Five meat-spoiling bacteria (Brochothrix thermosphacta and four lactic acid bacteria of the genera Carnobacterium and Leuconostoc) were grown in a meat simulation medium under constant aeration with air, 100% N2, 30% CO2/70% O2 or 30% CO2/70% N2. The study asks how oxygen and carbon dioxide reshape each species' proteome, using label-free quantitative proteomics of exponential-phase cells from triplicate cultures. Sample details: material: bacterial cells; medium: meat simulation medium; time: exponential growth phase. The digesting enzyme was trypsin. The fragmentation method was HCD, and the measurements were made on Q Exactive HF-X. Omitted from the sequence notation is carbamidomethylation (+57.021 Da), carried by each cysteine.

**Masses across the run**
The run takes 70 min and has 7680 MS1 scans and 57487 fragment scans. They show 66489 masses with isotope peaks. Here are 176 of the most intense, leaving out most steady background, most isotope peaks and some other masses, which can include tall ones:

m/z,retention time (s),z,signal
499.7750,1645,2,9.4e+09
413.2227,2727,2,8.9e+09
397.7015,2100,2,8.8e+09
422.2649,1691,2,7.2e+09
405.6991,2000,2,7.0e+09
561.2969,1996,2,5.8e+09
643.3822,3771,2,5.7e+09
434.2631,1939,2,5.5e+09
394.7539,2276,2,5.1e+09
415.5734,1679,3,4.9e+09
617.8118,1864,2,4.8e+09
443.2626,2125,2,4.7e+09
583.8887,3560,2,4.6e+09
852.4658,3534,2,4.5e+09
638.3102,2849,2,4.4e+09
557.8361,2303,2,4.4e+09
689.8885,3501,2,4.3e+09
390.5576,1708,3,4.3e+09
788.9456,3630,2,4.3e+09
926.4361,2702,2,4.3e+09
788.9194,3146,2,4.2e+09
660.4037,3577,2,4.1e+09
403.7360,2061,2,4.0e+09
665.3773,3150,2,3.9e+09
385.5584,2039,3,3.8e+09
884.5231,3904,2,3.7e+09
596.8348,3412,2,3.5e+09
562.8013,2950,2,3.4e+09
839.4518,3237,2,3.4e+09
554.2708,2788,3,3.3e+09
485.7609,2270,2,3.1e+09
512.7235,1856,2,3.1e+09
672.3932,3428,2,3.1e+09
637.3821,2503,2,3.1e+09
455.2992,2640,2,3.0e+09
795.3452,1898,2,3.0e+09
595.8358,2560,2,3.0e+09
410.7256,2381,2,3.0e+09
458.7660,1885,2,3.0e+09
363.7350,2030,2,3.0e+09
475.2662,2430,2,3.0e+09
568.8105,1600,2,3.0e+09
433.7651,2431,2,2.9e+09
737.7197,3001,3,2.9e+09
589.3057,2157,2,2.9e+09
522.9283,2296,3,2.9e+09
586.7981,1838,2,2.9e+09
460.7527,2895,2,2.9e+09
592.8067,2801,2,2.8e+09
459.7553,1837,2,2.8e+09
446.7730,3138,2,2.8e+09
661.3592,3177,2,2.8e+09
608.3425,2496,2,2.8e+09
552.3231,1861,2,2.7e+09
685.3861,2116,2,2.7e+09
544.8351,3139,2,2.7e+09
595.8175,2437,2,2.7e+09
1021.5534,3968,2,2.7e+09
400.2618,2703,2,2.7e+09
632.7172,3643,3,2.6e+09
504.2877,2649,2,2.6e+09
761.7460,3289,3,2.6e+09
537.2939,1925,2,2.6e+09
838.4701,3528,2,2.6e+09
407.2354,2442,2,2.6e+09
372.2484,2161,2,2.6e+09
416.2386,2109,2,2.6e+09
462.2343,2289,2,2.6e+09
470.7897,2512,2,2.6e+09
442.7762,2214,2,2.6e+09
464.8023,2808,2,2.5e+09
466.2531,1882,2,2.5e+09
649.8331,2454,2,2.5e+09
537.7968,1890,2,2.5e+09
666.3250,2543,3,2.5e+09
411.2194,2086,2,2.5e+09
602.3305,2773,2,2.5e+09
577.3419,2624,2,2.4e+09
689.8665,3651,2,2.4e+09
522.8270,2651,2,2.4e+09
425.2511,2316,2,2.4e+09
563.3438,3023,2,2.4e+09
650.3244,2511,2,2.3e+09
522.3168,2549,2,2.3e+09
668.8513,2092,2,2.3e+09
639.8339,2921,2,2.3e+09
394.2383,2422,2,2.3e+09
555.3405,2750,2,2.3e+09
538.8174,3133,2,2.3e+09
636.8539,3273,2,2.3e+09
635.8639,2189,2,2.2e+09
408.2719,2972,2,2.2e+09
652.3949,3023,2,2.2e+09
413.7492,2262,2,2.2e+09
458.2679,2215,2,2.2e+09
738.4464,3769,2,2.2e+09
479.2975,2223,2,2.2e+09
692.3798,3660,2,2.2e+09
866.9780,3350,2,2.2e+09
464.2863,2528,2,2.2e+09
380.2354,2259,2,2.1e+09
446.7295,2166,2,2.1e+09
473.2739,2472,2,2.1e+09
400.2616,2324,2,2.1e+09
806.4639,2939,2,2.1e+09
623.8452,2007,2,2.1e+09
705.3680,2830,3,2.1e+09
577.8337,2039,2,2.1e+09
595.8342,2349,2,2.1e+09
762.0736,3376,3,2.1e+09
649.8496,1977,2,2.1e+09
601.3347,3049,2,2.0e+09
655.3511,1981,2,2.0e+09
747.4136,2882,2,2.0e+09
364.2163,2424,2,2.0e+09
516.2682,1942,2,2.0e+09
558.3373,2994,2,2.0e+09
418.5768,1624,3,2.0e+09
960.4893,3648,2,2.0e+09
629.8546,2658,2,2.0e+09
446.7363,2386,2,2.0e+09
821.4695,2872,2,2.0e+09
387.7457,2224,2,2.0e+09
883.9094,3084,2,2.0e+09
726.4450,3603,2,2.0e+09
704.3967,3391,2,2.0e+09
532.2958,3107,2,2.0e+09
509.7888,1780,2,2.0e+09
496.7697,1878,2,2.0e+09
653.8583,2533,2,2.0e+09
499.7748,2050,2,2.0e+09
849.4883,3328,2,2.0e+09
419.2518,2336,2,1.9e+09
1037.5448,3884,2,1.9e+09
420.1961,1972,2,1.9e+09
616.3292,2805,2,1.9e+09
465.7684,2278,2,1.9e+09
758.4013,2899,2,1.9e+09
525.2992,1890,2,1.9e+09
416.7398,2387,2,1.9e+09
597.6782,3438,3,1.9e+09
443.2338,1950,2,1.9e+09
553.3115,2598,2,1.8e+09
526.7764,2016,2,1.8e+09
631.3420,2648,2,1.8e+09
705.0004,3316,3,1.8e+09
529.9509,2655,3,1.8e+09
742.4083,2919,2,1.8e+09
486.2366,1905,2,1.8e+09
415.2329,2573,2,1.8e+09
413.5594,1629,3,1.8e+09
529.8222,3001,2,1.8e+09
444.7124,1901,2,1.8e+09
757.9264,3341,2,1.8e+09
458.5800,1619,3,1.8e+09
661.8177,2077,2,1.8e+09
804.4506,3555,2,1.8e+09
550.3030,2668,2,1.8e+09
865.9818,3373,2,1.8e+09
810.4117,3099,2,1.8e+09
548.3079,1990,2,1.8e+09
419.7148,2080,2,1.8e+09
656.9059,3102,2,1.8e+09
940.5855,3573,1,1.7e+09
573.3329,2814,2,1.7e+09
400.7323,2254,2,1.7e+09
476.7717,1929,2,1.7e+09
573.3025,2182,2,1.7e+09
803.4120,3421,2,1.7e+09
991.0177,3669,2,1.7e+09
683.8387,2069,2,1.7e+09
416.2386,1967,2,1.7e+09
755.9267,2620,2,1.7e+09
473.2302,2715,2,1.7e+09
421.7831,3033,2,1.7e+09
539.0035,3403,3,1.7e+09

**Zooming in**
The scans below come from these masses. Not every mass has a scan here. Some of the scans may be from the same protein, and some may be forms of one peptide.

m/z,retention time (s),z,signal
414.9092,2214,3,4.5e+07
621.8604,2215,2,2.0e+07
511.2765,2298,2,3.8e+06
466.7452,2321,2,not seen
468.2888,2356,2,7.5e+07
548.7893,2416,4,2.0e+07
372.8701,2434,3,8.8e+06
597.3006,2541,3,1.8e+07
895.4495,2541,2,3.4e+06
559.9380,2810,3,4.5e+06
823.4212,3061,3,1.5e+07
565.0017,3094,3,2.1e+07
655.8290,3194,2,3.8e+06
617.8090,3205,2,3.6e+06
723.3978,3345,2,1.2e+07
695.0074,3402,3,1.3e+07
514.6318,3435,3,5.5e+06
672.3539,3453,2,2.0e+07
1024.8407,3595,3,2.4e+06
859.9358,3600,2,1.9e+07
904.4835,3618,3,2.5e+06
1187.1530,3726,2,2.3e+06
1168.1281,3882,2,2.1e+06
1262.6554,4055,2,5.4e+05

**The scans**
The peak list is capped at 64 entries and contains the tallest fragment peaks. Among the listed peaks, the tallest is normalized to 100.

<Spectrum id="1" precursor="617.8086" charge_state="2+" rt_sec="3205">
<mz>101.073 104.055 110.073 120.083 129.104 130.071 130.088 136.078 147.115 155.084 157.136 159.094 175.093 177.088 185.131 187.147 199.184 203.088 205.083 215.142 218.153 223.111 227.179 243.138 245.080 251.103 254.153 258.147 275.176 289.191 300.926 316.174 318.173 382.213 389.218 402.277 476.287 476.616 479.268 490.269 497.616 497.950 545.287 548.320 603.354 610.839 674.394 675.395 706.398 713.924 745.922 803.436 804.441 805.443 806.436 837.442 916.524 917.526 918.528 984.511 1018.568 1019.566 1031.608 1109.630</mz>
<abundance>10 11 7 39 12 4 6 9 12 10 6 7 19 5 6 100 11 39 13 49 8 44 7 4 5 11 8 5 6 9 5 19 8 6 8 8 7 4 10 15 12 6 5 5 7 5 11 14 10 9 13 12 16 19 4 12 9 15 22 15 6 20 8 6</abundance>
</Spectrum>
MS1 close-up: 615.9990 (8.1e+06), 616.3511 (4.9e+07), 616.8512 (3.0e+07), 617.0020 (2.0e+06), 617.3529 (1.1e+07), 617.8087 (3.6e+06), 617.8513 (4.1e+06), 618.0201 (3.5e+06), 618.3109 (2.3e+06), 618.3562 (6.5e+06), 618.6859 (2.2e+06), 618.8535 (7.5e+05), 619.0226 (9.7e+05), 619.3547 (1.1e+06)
Fragment annotation:
a2: 223.11
immonium F: 120.08
y8: 984.51
y1: 147.12
y1-H2O: 129.10
y7: 837.44
immonium M: 104.06
y6: 706.40
y4: 479.27
immonium Q: 101.07
immonium Y: 136.08
y2: 275.18
y1-NH3: 130.09
y2-NH3: 258.15
Ranked matches: {"SYFMNIGFQK": "99%"}
Protein: Alcohol acetyltransferase (CNY62_03510, A0A1D2K1Z8)

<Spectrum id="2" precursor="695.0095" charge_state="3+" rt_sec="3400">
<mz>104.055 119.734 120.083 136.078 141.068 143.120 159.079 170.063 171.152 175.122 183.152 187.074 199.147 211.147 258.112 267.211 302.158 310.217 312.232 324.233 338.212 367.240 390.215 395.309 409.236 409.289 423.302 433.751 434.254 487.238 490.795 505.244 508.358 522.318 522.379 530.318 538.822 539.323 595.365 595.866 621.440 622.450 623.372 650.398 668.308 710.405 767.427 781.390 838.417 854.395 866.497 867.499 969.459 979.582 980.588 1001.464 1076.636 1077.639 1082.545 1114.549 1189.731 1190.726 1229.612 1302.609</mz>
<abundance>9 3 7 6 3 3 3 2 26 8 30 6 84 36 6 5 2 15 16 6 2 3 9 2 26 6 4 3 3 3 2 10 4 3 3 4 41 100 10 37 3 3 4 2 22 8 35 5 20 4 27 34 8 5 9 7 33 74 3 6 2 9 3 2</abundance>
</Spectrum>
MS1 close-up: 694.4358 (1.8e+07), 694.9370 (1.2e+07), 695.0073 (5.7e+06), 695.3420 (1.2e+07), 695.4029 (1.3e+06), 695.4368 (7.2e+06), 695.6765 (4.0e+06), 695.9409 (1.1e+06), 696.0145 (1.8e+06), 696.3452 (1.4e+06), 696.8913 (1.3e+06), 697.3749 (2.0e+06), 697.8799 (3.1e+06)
Fragment annotation:
y5: 668.31
y7: 838.42
y4: 505.24
y3: 390.22
immonium M: 104.06
y1: 175.12
y8: 969.46
b9: 1001.46
immonium F: 120.08
immonium Y: 136.08
b2: 187.07
b10: 1114.55
b3: 258.11
y6: 781.39
b8: 854.40
y9: 1082.55
y4-H2O: 487.24
a2: 159.08
y10: 1229.61
b12: 1302.61
Ranked matches: {"ADAMSQHLFLMGLYDTNR": "99%"}
Protein: NAD-dependent malic enzyme (Conversion of malate into pyruvate) (maeC, A0A2X0QBC8)

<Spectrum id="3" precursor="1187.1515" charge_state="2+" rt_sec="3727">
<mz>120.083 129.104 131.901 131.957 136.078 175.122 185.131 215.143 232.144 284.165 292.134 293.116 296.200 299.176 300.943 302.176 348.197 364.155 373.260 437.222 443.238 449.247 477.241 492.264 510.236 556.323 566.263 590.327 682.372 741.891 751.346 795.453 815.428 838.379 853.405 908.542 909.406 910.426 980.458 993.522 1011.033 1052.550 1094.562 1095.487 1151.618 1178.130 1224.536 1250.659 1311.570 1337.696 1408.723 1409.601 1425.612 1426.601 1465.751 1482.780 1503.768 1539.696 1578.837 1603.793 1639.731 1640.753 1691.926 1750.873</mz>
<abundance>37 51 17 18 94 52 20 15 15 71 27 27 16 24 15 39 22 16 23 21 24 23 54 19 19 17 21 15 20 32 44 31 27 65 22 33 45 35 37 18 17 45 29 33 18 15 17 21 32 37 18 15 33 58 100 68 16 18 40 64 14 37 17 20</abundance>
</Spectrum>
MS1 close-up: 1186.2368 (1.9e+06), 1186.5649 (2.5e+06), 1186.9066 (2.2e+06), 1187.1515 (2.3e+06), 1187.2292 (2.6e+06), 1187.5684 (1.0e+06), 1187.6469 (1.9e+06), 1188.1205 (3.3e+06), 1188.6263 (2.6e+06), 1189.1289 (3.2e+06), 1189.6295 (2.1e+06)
Fragment annotation:
y15: 1465.75
y1: 175.12
y16: 1578.84
y13: 1337.70
immonium F: 120.08
b8: 908.54
b7: 795.45
y10: 1094.56
int. PTML: 443.24
y3: 373.26
y12: 1250.66
b6: 682.37
y9: 993.52
y14: 1408.72
y20++: 1011.03
int. PTMLI: 556.32
y17: 1691.93
prec-H2O++: 1178.13
Ranked matches: {"[Gln->pyro-Glu]-QLKPTMLIGASGVTGAFTEDVVR": "90%"}
Protein: NAD-dependent malic enzyme (Conversion of malate into pyruvate) (maeC, A0A2X0QBC8)

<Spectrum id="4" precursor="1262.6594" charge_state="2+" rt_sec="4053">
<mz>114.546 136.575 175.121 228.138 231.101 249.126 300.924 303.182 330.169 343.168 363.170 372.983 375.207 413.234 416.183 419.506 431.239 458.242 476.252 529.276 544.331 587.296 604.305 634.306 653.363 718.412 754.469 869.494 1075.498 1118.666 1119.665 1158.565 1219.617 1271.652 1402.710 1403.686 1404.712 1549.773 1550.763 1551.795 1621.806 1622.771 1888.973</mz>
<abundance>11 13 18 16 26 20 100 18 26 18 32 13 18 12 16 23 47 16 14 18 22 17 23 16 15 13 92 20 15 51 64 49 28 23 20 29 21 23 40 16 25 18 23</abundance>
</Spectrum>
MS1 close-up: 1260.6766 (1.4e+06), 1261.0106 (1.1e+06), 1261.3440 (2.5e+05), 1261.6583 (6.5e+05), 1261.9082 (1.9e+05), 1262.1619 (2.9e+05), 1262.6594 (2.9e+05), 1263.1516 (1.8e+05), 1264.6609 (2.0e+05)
Fragment annotation:
y6: 754.47
y9: 1158.57
y3: 431.24
y12 M+1: 1550.76
b3: 363.17
y10: 1271.65
y12: 1549.77
b6: 604.31
y4: 544.33
b2: 249.13
y7: 869.49
y11: 1402.71
int. FNL: 375.21
y1: 175.12
y2: 303.18
b5-H2O: 529.28
b6-NH3: 587.30
b4-H2O: 458.24
b4: 476.25
Ranked matches: {"TFNLAGLNAAFMICEDPLLQQR at M+2": "95%"}
Protein: cysteine-S-conjugate beta-lyase (CNY62_07520, A0A1D2L589)

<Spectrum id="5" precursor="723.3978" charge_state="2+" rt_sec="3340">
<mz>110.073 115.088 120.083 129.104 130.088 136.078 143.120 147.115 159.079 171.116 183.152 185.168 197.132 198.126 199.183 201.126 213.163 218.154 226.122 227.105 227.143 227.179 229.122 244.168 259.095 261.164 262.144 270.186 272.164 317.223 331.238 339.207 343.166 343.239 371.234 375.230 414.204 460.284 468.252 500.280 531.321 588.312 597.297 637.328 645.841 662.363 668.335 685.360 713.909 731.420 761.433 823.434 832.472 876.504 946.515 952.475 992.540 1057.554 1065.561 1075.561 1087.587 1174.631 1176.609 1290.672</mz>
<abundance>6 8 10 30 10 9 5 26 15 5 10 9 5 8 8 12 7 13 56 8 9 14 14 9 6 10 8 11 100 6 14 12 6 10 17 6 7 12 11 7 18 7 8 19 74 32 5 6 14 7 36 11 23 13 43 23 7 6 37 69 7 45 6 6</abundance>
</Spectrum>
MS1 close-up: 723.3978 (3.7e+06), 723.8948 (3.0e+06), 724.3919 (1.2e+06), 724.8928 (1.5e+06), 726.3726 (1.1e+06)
Fragment annotation:
b3: 272.16
y10: 1075.56
y11: 1174.63
y9: 946.52
y7: 761.43
y6: 662.36
y1-H2O: 129.10
y1: 147.12
y8: 832.47
y5: 531.32
b4: 371.23
b2: 159.08
int. VE: 229.12
y3: 331.24
y2: 218.15
y4: 460.28
y2-NH3: 201.13
int. GIV: 270.19
y1-NH3: 130.09
a4: 343.24
a3: 244.17
int. IV-CO: 185.17
b6-NH3: 597.30
int. IV: 213.16
int. VENA: 414.20
b5: 500.28
y10-H2O: 1057.55
b7: 685.36
int. VEN: 343.17
int. GI: 171.12
int. GI-CO: 143.12
b7-NH3: 668.34
Ranked matches: {"TGIVENAVMAELAK": "99%"}
Protein: cysteine-S-conjugate beta-lyase (CNY62_07520, A0A1D2L589)
Probable second peptide in the scan: GVPQIEVSFDIDK, charge 2, m/z 723.89; its peaks: y2 262.14, y3 375.23, y5 637.33, y7 823.43, y8 952.48, y9 1065.56, y11 1290.67

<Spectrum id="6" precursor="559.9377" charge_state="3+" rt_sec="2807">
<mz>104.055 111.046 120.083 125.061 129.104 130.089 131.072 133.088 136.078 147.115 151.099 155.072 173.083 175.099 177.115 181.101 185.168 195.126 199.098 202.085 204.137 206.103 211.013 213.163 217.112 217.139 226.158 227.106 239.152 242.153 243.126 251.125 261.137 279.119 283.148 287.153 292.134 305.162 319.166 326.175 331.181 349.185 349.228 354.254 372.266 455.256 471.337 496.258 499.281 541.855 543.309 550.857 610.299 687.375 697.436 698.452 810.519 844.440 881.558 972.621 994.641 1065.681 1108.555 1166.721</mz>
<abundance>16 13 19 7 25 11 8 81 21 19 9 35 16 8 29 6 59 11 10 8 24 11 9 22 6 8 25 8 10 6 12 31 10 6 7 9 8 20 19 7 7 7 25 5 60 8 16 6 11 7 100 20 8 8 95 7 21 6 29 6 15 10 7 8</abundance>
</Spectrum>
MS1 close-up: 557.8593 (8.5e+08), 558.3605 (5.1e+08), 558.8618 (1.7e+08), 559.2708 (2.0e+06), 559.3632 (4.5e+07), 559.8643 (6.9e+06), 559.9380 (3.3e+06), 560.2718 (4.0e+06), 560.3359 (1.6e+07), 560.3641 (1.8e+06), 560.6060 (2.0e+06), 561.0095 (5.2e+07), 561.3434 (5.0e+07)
Fragment annotation:
a2: 251.13
y1-H2O: 129.10
immonium Y: 136.08
y1: 147.12
immonium F: 120.08
immonium M: 104.06
y1-NH3: 130.09
y11-NH3++: 610.30
y7++: 349.19
y10: 1108.56
b2: 279.12
y8: 844.44
Ranked matches: {"MFYQTYFHGVAGEK": "90%"}
Protein: Glyoxalase (yyaH, A0A1D2LC77)

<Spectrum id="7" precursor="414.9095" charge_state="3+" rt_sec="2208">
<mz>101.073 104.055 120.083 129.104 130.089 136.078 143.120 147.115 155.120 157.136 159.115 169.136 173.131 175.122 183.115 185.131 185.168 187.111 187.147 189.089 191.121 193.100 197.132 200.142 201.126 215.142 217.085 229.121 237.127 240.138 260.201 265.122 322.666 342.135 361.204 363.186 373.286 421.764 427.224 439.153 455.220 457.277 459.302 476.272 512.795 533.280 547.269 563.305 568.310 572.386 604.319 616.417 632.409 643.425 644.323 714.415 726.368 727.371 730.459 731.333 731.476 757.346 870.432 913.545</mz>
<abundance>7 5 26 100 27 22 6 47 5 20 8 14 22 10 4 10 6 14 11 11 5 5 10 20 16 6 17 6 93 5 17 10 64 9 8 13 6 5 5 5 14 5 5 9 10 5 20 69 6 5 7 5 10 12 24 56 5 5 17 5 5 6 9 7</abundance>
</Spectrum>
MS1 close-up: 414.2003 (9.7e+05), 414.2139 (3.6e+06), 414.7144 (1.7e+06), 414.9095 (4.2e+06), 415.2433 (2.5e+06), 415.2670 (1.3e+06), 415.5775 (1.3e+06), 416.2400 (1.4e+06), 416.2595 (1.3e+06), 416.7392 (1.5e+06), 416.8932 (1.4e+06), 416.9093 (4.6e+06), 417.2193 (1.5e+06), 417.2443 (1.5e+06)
Fragment annotation:
y1-H2O: 129.10
y6: 714.42
y1: 147.12
y1-NH3: 130.09
a2: 173.13
y2: 260.20
b2: 201.13
int. PEDI: 455.22
y3++: 187.15
y9-H2O++: 512.80
b8: 870.43
int. PED: 342.14
y8: 913.55
y3: 373.29
int. PEDII: 568.31
y8++: 457.28
b2-H2O: 183.12
Ranked matches: {"LSEAKPEDIIK": "99%"}
Protein: NAD-dependent malic enzyme (Conversion of malate into pyruvate) (maeC, A0A2X0QBC8)
Probable second peptide in the scan: TYSLGMR, charge 2, m/z 414.21; its peaks: y1 175.12, b2 265.12, y3 363.19, y4 476.27, y5 563.31, y6 726.37

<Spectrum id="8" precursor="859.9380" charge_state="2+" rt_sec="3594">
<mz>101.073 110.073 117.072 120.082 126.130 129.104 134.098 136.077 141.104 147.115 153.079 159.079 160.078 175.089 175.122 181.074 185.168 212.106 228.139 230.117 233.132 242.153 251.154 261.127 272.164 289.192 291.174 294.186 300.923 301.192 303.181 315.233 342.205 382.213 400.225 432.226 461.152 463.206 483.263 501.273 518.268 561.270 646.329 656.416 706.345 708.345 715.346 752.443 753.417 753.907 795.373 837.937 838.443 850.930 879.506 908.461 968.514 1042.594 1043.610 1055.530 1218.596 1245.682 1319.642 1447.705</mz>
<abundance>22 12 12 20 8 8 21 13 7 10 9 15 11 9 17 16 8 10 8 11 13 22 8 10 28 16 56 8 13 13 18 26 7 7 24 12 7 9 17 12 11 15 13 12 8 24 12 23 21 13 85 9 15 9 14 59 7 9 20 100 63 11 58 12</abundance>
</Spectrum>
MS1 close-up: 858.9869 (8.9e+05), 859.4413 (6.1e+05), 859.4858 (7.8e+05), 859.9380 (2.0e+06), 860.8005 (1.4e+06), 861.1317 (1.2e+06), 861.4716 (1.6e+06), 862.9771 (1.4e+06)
Fragment annotation:
y9: 1055.53
y7: 795.37
y10: 1218.60
y8: 908.46
y11: 1319.64
b3: 272.16
y6: 708.35
b4: 400.23
int. LQ: 242.15
immonium Q: 101.07
immonium F: 120.08
y3: 303.18
b5-H2O: 483.26
y1: 175.12
y5: 561.27
b2: 159.08
immonium Y: 136.08
b6-H2O: 646.33
y12: 1447.71
y12-H2O++: 715.35
y4: 432.23
b5: 501.27
int. QT: 230.12
int. QT-H2O: 212.11
prec-H2O++: 850.93
b4-H2O: 382.21
Ranked matches: {"TGLQTYFLSFEEGAR": "99%"}
Protein: Glyoxalase (yyaH, A0A1D2LC77)

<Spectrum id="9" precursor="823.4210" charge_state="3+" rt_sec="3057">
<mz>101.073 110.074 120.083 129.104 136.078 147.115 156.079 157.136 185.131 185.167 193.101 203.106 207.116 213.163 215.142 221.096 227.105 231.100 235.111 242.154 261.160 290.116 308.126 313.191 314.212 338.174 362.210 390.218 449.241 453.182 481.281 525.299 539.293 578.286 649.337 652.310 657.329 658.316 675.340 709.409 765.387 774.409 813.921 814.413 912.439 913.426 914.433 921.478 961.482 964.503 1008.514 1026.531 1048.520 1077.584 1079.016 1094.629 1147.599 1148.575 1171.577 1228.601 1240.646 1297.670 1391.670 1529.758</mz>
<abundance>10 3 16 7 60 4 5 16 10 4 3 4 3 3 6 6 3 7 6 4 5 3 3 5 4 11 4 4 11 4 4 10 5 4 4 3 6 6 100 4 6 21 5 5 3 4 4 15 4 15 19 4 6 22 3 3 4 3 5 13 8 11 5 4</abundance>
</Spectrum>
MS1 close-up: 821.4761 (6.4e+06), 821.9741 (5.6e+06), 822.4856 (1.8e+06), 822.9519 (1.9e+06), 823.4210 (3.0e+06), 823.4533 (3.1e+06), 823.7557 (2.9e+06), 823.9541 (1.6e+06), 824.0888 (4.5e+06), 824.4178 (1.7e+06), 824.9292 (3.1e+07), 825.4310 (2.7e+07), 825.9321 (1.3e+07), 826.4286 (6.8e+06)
Fragment annotation:
y6: 675.34
immonium Y: 136.08
b10: 1077.58
y7: 774.41
y9: 1008.51
immonium F: 120.08
a2: 157.14
b9: 964.50
y8: 921.48
y11: 1228.60
b12: 1297.67
y6++: 338.17
y4: 449.24
b2: 185.13
immonium Q: 101.07
b11: 1240.65
y1-H2O: 129.10
y6-NH3: 658.32
int. SF: 235.11
int. YG: 221.10
b14-H2O++: 765.39
y6-H2O: 657.33
b3: 313.19
y10: 1171.58
b10++: 539.29
y12: 1391.67
y2: 261.16
y1: 147.12
y3: 362.21
b12++: 649.34
y5: 578.29
b5-H2O: 481.28
b14-H2O: 1529.76
int. LQ: 242.15
int. SF-CO: 207.12
int. YG-CO: 193.10
int. PE: 227.11
int. GYS-H2O: 290.12
int. GYS: 308.13
immonium H: 110.07
Ranked matches: {"ALQSVVDHNIYGYSFVPESTNK": "99%"}
Protein: cysteine-S-conjugate beta-lyase (CNY62_07520, A0A1D2L589)

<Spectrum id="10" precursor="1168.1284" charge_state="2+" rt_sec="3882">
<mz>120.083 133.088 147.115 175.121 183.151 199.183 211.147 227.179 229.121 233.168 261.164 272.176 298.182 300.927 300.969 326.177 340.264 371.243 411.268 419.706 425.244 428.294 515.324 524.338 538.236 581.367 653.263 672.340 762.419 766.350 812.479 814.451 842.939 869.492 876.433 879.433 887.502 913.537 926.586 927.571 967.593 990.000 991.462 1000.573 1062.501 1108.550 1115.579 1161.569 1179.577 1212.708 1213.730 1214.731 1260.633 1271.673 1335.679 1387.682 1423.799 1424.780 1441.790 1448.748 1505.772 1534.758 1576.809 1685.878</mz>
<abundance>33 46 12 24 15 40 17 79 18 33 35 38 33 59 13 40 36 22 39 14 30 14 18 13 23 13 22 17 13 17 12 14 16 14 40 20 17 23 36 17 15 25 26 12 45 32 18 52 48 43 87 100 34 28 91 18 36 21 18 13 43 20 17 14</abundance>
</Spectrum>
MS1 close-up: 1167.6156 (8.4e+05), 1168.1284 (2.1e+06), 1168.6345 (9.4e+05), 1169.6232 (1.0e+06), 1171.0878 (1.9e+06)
Fragment annotation:
y12: 1335.68
b2: 227.18
y10-H2O: 1161.57
y10: 1179.58
y14: 1505.77
a2: 199.18
b3: 340.26
y11-H2O: 1260.63
immonium F: 120.08
y9: 1108.55
y12-CH4SO: 1271.67
y20-NH3++: 990.00
y1: 175.12
y4: 538.24
y5: 653.26
y7: 879.43
y14-CH4SO: 1441.79
y10-CH4SO: 1115.58
y15: 1576.81
y6: 766.35
b10: 887.50
b10-H2O: 869.49
y13: 1448.75
b11: 1000.57
b9-H2O: 812.48
Ranked matches: {"ILIFGGGTAGIGVATQLLDEM[Oxidation]SR": "90%"}
Protein: NAD-dependent malic enzyme (Conversion of malate into pyruvate) (maeC, A0A2X0QBC8)

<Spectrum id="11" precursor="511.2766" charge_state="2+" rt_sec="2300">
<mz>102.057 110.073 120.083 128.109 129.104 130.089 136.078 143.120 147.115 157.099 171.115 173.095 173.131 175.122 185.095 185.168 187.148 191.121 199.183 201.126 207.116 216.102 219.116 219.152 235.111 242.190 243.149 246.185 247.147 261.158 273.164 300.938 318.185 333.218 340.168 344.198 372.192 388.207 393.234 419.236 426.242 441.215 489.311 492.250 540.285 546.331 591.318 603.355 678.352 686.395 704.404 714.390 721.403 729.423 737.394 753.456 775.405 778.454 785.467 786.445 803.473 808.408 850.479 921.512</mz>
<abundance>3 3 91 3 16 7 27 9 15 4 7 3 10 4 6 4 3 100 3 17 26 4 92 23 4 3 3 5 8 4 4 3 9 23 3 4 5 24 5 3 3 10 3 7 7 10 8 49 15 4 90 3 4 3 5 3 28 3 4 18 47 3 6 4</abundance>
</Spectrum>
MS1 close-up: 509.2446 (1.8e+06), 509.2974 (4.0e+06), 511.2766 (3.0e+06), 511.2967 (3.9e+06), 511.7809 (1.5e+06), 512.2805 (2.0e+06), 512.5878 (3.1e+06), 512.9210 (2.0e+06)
Fragment annotation:
immonium F: 120.08
y7: 775.41
y7++: 388.21
a2: 219.15
y6: 678.35
y5: 591.32
b2: 247.15
y4: 492.25
y1: 175.12
b3: 344.20
immonium E: 102.06
Ranked matches: {"VFPSVTSER": "99%"}
Protein: Alcohol acetyltransferase (CNY62_03510, A0A1D2K1Z8)
Probable second peptide in the scan: AFVTGGGVSVK, charge 2, m/z 511.30; its peaks: y1 147.12, b2 219.12, y2 246.19, b3 318.19, y3 333.22, b4 419.24, y5 489.31, y6 546.33, y7 603.36, y8 704.40, y9 803.47

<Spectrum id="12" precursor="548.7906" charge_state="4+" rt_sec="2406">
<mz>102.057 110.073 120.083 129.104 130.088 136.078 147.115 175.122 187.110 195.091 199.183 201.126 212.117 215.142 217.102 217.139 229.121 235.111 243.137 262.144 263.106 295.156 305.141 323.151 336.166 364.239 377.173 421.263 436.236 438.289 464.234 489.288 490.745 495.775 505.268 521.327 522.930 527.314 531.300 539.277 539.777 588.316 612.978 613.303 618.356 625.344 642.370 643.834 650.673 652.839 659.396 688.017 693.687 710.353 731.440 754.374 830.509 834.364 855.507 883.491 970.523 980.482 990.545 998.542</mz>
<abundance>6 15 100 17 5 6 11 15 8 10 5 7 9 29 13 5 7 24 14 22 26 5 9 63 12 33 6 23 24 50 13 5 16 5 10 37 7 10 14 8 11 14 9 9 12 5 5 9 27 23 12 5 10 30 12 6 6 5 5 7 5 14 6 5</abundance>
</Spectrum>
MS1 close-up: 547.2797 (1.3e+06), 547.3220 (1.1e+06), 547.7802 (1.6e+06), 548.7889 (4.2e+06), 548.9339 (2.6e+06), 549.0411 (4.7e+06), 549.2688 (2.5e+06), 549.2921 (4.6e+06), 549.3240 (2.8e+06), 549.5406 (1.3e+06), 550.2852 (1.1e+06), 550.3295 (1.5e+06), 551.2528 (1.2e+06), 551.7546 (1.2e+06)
Fragment annotation:
a2: 215.14
y16+++: 650.67
y8++: 490.75
y1: 175.12
b2: 243.14
y8: 980.48
b5: 588.32
y17+++: 693.69
y15+++: 612.98
immonium E: 102.06
immonium Y: 136.08
b8: 970.52
y5: 625.34
Ranked matches: {"LELMTRPENKPEESSLYR": "90%"}
Protein: Glyoxalase (yyaH, A0A1D2LC77)

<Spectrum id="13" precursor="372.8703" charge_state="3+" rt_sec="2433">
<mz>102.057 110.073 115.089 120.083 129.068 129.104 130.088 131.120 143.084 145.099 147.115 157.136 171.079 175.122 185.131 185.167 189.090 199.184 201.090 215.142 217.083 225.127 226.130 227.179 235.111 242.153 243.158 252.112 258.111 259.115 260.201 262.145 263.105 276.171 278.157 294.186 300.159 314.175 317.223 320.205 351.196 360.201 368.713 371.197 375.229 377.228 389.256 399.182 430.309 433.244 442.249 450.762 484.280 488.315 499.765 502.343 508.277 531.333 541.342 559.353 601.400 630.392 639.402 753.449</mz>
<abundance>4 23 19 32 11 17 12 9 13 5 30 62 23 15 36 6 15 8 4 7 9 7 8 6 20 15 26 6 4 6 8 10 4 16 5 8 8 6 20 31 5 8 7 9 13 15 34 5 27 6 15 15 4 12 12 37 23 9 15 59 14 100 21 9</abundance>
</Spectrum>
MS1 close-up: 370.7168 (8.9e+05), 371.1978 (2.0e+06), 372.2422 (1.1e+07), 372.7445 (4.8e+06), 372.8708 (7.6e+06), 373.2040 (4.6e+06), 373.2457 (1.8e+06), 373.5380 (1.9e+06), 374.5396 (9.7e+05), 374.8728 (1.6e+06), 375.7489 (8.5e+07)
Fragment annotation:
y4: 502.34
y3: 389.26
immonium F: 120.08
y5++: 320.21
y4-NH3++: 243.16
y8++: 508.28
immonium H: 110.07
y5: 639.40
y2: 276.17
y7++: 450.76
y1: 175.12
y7-NH3++: 442.25
a2: 189.09
y6++: 377.23
y8-NH3++: 499.77
y6: 753.45
b2: 217.08
y6-NH3++: 368.71
int. FNH: 399.18
Ranked matches: {"TDFNHLITR": "99%"}
Protein: cysteine-S-conjugate beta-lyase (CNY62_07520, A0A1D2L589)

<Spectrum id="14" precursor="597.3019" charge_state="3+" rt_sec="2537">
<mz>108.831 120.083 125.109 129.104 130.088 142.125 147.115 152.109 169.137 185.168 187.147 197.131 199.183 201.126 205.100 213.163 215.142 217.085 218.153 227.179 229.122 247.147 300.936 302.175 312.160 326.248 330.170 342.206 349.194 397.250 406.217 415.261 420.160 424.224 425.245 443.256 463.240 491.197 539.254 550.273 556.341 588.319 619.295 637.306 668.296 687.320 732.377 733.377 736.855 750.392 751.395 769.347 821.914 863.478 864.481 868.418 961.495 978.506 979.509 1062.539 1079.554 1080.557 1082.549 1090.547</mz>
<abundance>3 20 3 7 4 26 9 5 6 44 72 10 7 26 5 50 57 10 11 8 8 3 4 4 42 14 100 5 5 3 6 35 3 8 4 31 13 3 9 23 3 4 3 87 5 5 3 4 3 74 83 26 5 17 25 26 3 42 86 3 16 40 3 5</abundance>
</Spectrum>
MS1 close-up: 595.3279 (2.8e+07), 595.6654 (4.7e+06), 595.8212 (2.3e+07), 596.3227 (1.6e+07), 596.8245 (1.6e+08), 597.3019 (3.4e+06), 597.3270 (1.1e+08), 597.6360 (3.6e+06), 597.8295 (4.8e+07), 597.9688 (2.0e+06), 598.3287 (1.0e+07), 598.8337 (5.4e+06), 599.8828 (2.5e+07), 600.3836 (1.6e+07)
Fragment annotation:
immonium F: 120.08
y1: 147.12
y1-H2O: 129.10
y12++: 687.32
b2: 205.10
y15++: 821.91
y1-NH3: 130.09
y13++: 736.86
Ranked matches: {"FGLVTTEHEDLTDGQK": "90%"}
Protein: NAD-dependent malic enzyme (Conversion of malate into pyruvate) (maeC, A0A2X0QBC8)
Probable second peptide in the scan: ITDIISSGGMAK, charge 2, m/z 596.83; its peaks: b2 215.14, y2 218.15, b3 330.17, y3 349.19, y4 406.22, b4 443.26, y5 463.24, y6 550.27, b5 556.34, y7 637.31, y8 750.39, y9 863.48, y10 978.51, y11 1079.55

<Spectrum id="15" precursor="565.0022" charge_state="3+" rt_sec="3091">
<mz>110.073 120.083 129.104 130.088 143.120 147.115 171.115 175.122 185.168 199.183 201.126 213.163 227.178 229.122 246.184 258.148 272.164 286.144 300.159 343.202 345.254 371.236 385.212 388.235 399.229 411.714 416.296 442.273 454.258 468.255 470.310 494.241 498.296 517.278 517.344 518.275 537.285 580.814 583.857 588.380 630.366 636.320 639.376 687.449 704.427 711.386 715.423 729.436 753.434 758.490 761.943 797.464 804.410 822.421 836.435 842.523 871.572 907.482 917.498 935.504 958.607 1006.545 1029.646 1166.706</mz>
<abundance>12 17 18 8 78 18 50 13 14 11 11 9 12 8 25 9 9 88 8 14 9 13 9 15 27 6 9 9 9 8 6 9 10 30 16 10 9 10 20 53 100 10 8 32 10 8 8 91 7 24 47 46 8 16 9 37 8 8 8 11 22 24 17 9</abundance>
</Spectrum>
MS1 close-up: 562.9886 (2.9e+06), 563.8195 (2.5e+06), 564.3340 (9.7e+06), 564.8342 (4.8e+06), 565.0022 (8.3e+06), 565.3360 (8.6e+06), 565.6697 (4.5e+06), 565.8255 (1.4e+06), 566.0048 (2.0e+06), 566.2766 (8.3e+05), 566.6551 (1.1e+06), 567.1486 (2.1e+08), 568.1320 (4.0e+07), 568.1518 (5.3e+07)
Fragment annotation:
b3: 286.14
a2: 143.12
y6: 588.38
b2: 171.12
y15++: 761.94
y16++: 797.46
y7: 687.45
b4: 399.23
y2: 246.18
b10: 1006.55
y8: 758.49
y10: 958.61
y12++: 583.86
y1-H2O: 129.10
y1: 147.12
y11: 1029.65
y5: 517.34
b8: 822.42
int. ASLA: 343.20
y8-NH3++: 371.24
immonium H: 110.07
b9: 935.50
int. SL: 201.13
y14++: 704.43
int. DLQH: 494.24
a3: 258.15
y12: 1166.71
y4: 416.30
y3: 345.25
int. ASL: 272.16
y1-NH3: 130.09
int. ADL: 300.16
b9-H2O: 917.50
y13-NH3++: 639.38
int. DL: 229.12
b8-H2O: 804.41
b9++: 468.26
y9: 871.57
y15-NH3++: 753.43
b8++: 411.71
Ranked matches: {"VADLQHASLAVATAVVK": "99%"}
Protein: NAD-dependent malic enzyme (Conversion of malate into pyruvate) (maeC, A0A2X0QBC8)

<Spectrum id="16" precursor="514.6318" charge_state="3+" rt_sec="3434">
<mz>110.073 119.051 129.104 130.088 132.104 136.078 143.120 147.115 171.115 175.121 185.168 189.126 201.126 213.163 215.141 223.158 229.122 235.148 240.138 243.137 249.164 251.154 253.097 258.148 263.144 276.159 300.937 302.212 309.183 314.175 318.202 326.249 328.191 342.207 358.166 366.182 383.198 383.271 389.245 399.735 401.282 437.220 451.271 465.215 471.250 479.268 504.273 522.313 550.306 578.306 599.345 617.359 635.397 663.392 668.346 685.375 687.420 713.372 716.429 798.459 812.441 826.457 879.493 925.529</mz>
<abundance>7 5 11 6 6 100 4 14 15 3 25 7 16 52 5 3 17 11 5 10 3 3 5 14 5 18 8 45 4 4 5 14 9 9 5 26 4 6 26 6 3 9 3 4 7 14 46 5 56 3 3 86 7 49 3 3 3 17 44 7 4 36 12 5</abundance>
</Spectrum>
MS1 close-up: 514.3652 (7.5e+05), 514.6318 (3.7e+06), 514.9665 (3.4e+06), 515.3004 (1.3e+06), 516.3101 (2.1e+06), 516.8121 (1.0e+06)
Fragment annotation:
immonium Y: 136.08
y5: 617.36
b5: 550.31
int. VL: 213.16
b6: 663.39
y4: 504.27
y6: 716.43
b7: 826.46
b3: 366.18
y3: 389.25
int. VL-CO: 185.17
y2: 276.16
b2: 229.12
a2: 201.13
y1: 147.12
y2-H2O: 258.15
b4: 479.27
y7: 879.49
y1-H2O: 129.10
int. YV-CO: 235.15
int. LE: 243.14
int. DHIA: 437.22
int. LDL: 342.21
int. VLD: 328.19
int. LDLE: 471.25
a6: 635.40
immonium H: 110.07
a7: 798.46
y1-NH3: 130.09
int. DLE: 358.17
a5: 522.31
int. DH: 253.10
int. YV: 263.14
b8: 925.53
int. LE-CO: 215.14
b4++: 240.14
y5++: 309.18
a4: 451.27
int. HI: 251.15
y5-H2O: 599.35
int. HI-CO: 223.16
Ranked matches: {"IDHIALYVLDLEK": "99%"}
Protein: Glyoxalase (yyaH, A0A1D2LC77)

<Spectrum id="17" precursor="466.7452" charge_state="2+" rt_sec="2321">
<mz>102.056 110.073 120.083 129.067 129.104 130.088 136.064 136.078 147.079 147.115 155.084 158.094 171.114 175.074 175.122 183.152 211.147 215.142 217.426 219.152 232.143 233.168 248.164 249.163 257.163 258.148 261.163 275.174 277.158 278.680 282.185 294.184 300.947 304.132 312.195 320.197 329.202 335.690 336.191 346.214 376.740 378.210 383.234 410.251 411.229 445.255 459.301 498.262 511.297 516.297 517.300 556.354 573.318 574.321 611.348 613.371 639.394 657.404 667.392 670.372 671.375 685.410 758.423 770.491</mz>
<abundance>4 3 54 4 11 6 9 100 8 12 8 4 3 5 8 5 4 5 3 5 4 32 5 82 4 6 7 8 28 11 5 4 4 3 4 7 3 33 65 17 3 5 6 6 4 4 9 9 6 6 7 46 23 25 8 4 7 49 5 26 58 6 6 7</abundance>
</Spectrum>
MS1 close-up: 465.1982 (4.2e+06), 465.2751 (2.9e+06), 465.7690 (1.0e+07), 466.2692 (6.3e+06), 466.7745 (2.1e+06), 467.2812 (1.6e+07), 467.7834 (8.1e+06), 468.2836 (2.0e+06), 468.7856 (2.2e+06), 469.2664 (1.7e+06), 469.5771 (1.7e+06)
Fragment annotation:
immonium Y: 136.08
immonium F: 120.08
y1: 147.12
y1-H2O: 129.10
y4: 498.26
a2: 147.08
y5: 611.35
y6: 758.42
y1-NH3: 130.09
b2: 175.07
y2: 248.16
y3: 411.23
b3-H2O: 304.13
Ranked matches: {"SSFISYTK": "99%"}
Protein: Histidinol dehydrogenase (hisD, A0A1D2LKB4)
Probable second peptide in the scan: YLTPLAQK, charge 2, m/z 467.28; its peaks: y2 275.17, b2 277.16, y3 346.21, b3 378.21, y4 459.30, y5 556.35, y6 657.40, y7 770.49

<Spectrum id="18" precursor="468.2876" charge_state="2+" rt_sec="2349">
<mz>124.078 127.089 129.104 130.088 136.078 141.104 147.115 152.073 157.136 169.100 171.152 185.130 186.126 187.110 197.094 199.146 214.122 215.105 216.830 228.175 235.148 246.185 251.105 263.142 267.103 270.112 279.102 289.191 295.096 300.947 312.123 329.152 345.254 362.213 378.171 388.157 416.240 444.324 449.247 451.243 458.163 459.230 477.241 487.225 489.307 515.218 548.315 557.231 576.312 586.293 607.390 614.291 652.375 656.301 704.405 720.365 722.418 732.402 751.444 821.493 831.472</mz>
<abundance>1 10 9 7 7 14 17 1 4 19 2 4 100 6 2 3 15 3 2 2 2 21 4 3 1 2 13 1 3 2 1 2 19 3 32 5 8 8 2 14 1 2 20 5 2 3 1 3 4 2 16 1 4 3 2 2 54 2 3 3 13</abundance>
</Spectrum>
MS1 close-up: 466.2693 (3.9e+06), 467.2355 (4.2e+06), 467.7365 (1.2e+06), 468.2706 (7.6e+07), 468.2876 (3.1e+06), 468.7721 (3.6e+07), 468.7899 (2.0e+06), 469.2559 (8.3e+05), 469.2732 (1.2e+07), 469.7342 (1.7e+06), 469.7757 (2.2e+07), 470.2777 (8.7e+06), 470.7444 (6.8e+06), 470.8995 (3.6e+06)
Fragment annotation:
y1: 147.12
y1-H2O: 129.10
y1-NH3: 130.09
immonium Y: 136.08
y6: 652.38
a2: 157.14
b2: 185.13
y7: 751.44
y5: 489.31
y3: 289.19
b5: 548.32
Ranked matches: {"LAVYTVAAK": "90%"}
Protein: NAD-dependent malic enzyme (Conversion of malate into pyruvate) (maeC, A0A2X0QBC8)
Probable second peptide in the scan: NVDYVVVK, charge 2, m/z 468.27; its peaks: b2 214.12, y2 246.19, b3 329.15, y3 345.25, y4 444.32, y5 607.39, y6 722.42, y7 821.49

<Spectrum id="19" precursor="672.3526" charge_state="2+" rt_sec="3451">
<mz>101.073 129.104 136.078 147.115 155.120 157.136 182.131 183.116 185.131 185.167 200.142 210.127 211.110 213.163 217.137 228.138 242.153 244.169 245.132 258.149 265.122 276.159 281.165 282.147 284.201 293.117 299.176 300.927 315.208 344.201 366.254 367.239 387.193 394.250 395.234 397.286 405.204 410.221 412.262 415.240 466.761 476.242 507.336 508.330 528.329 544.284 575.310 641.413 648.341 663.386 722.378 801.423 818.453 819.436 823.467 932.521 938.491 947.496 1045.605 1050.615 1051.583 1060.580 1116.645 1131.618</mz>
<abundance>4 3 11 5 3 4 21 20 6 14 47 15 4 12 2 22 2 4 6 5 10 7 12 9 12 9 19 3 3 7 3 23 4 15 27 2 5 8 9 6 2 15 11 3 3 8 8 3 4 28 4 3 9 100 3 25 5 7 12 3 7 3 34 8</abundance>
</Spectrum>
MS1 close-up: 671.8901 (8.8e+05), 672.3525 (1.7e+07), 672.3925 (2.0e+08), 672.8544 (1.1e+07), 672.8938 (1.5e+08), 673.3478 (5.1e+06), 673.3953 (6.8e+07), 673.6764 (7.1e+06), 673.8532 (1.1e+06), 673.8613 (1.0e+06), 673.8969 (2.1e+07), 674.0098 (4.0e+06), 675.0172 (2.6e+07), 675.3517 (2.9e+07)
Fragment annotation:
immonium Y: 136.08
a2: 265.12
b2: 293.12
y9: 1051.58
y8: 938.49
y1: 147.12
y1-H2O: 129.10
y7: 823.47
Ranked matches: {"YEIDFTDLSLK": "90%"}
Protein: cysteine-S-conjugate beta-lyase (CNY62_07520, A0A1D2L589)
Probable second peptide in the scan: QVALLPFVAEEK, charge 2, m/z 672.39; its peaks: b2 228.14, y2 276.16, b3 299.18, y3 405.20, b4 412.26, y4 476.24, y5 575.31, y6 722.38, y7 819.44, y8 932.52, y9 1045.61, y10 1116.65

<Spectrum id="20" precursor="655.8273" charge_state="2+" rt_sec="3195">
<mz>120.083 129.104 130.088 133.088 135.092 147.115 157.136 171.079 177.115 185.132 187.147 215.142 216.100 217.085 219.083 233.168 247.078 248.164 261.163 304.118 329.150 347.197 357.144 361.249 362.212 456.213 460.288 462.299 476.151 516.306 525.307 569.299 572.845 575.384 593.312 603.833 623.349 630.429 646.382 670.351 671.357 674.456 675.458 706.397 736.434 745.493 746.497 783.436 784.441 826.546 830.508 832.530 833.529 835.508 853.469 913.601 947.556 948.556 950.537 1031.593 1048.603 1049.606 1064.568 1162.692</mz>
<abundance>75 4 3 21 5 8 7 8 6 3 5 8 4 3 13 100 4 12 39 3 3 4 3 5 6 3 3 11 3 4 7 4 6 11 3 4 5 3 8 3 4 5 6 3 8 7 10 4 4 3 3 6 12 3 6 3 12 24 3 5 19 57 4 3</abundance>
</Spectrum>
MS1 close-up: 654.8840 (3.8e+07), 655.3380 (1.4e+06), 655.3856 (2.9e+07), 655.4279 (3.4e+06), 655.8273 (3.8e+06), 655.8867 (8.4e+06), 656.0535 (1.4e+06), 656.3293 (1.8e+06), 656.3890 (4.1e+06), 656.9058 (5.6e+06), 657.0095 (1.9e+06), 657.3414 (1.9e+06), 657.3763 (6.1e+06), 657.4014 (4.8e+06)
Fragment annotation:
a2: 219.08
y1: 147.12
y6: 736.43
y5: 623.35
y1-H2O: 129.10
b2: 247.08
y3: 347.20
y9: 1064.57
y1-NH3: 130.09
y8: 950.54
b4: 476.15
y7: 835.51
Ranked matches: {"DMNDVIYLAEK": "90%"}
Protein: Histidinol dehydrogenase (hisD, A0A1D2LKB4)
Probable second peptide in the scan: FLTNSAVLTITK, charge 2, m/z 654.39; its peaks: y2 248.16, b2 261.16, y3 361.25, b3 362.21, y4 462.30, y5 575.38, y6 674.46, y7 745.49, y8 832.53

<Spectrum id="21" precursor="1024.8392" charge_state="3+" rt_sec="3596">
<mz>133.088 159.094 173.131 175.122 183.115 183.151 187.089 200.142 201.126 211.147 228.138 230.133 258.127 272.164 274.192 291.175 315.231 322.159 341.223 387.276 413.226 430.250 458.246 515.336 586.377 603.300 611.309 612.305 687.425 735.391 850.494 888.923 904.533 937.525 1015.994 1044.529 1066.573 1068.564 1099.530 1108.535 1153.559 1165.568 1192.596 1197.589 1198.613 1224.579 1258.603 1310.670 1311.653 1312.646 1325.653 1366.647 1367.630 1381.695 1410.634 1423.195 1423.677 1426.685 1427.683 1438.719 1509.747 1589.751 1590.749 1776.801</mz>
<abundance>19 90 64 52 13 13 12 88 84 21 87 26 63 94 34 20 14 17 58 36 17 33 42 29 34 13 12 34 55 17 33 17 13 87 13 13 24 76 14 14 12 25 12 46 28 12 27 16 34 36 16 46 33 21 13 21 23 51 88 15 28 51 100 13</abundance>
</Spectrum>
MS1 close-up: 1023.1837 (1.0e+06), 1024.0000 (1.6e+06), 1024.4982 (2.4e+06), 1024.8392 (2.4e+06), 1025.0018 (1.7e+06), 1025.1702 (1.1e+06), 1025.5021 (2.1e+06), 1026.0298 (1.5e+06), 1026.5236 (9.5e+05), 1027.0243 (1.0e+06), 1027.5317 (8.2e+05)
Fragment annotation:
immonium W: 159.09
a2: 200.14
b2: 228.14
b3: 341.22
y24++: 1366.65
y22++: 1258.60
y21++: 1165.57
y25++: 1423.20
y20-NH3++: 1099.53
y10: 1192.60
Ranked matches: {"NLLSEWDQGEATSHQAIETQVSEMLQK": "60%", "other": "40%"}
Protein: Histidinol dehydrogenase (hisD, A0A1D2LKB4), if the peptide is right
Probable second peptide in the scan: TVAWYDNEMSYTAQLVR, charge 2, m/z 1024.00; its peaks: y1 175.12, b2 201.13, b3 272.16, y2 274.19, y3 387.28, b4 458.25, y4 515.34, y5 586.38, y6 687.43, y7 850.49, y8 937.53, y9 1068.56, y11 1311.65, y12 1426.69, y13 1589.75

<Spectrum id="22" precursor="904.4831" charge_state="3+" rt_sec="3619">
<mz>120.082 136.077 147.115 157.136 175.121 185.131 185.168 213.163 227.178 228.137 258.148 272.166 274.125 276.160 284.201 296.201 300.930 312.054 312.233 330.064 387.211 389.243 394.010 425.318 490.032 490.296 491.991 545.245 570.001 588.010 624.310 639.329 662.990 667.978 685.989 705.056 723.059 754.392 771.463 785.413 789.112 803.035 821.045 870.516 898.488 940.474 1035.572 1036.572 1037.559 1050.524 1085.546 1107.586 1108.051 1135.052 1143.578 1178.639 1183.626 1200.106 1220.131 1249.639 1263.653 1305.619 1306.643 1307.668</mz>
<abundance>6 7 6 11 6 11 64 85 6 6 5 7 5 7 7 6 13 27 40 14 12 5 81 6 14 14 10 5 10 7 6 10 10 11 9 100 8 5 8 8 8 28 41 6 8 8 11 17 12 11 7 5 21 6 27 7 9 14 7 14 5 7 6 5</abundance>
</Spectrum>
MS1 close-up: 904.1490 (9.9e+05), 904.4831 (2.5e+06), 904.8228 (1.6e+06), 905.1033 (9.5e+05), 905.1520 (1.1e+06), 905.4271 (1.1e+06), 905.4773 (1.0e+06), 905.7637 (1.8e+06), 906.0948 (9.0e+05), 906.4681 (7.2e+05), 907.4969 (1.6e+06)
Fragment annotation:
b2: 213.16
a2: 185.17
b3: 312.23
y20++: 1143.58
y19++: 1108.05
b11-H2O: 1036.57
y22++: 1249.64
y21++: 1200.11
y4: 490.30
b11-NH3: 1037.56
y18++: 1050.52
prec-NH3+++: 898.49
y2: 276.16
immonium Y: 136.08
int. VIA: 284.20
y1: 147.12
y20-NH3++: 1135.05
immonium F: 120.08
b4: 425.32
y2-H2O: 258.15
y3: 389.24
Ranked matches: {"IVVIAN[Deamidated]GEAVSHYFEYSQLVTIEK at M+1": "85%", "other": "15%"}
Protein: Uncharacterized protein (BTBSAS_10055, A0A1D2KV13)

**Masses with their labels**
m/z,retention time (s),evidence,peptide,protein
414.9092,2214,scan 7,LSEAKPEDIIK,maeC
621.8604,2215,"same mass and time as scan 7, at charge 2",LSEAKPEDIIK,maeC
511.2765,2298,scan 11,VFPSVTSER,Alcohol acetyltransferase (A0A1D2K1Z8)
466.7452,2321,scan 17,SSFISYTK,hisD
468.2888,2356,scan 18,LAVYTVAAK,maeC
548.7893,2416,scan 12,LELMTRPENKPEESSLYR,yyaH
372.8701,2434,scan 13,TDFNHLITR,cysteine-S-conjugate beta-lyase (A0A1D2L589)
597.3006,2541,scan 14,FGLVTTEHEDLTDGQK,maeC
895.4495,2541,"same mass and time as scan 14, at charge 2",FGLVTTEHEDLTDGQK,maeC
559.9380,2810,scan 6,MFYQTYFHGVAGEK,yyaH
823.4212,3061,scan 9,ALQSVVDHNIYGYSFVPESTNK,cysteine-S-conjugate beta-lyase (A0A1D2L589)
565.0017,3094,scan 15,VADLQHASLAVATAVVK,maeC
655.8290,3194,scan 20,DMNDVIYLAEK,hisD
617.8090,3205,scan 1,SYFMNIGFQK,Alcohol acetyltransferase (A0A1D2K1Z8)
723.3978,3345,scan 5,TGIVENAVMAELAK,cysteine-S-conjugate beta-lyase (A0A1D2L589)
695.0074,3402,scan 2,ADAMSQHLFLMGLYDTNR,maeC
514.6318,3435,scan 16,IDHIALYVLDLEK,yyaH
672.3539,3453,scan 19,YEIDFTDLSLK,cysteine-S-conjugate beta-lyase (A0A1D2L589)
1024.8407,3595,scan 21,NLLSEWDQGEATSHQAIETQVSEMLQK (uncertain),"hisD, if the peptide is right"
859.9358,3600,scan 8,TGLQTYFLSFEEGAR,yyaH
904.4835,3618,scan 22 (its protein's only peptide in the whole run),IVVIAN[Deamidated]GEAVSHYFEYSQLVTIEK at M+1,Uncharacterized protein (A0A1D2KV13) (rests on one peptide)
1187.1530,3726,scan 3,[Gln->pyro-Glu]-QLKPTMLIGASGVTGAFTEDVVR,maeC
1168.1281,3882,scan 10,ILIFGGGTAGIGVATQLLDEM[Oxidation]SR,maeC
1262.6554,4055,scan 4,TFNLAGLNAAFMICEDPLLQQR at M+2,cysteine-S-conjugate beta-lyase (A0A1D2L589)

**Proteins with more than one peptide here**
- Scans 1 and 11: 2 peptides of Alcohol acetyltransferase (CNY62_03510, A0A1D2K1Z8). These scans cover residues 13-21 and 322-331 of its 424 residues.
- Scans 2, 3, 7, 10, 14, 15 and 18: 7 peptides of NAD-dependent malic enzyme (Conversion of malate into pyruvate) (maeC, A0A2X0QBC8). These scans cover residues 54-71, 166-174, 288-310, 329-344, 367-389, 409-419 and 498-514 of its 543 residues.
- Scans 4, 5, 9, 13 and 19: 5 peptides of cysteine-S-conjugate beta-lyase (CNY62_07520, A0A1D2L589). These scans cover residues 2-10, 48-69, 145-155, 232-253 and 327-340 of its 395 residues.
- Scans 6, 8, 12 and 16: 4 peptides of Glyoxalase (yyaH, A0A1D2LC77). These scans cover residues 3-15, 18-31 and 37-69 of its 127 residues.
- Scans 17 and 20: 2 peptides of Histidinol dehydrogenase (hisD, A0A1D2LKB4). These scans cover residues 388-395 and 401-411 of its 428 residues. Scan 21 may belong here too.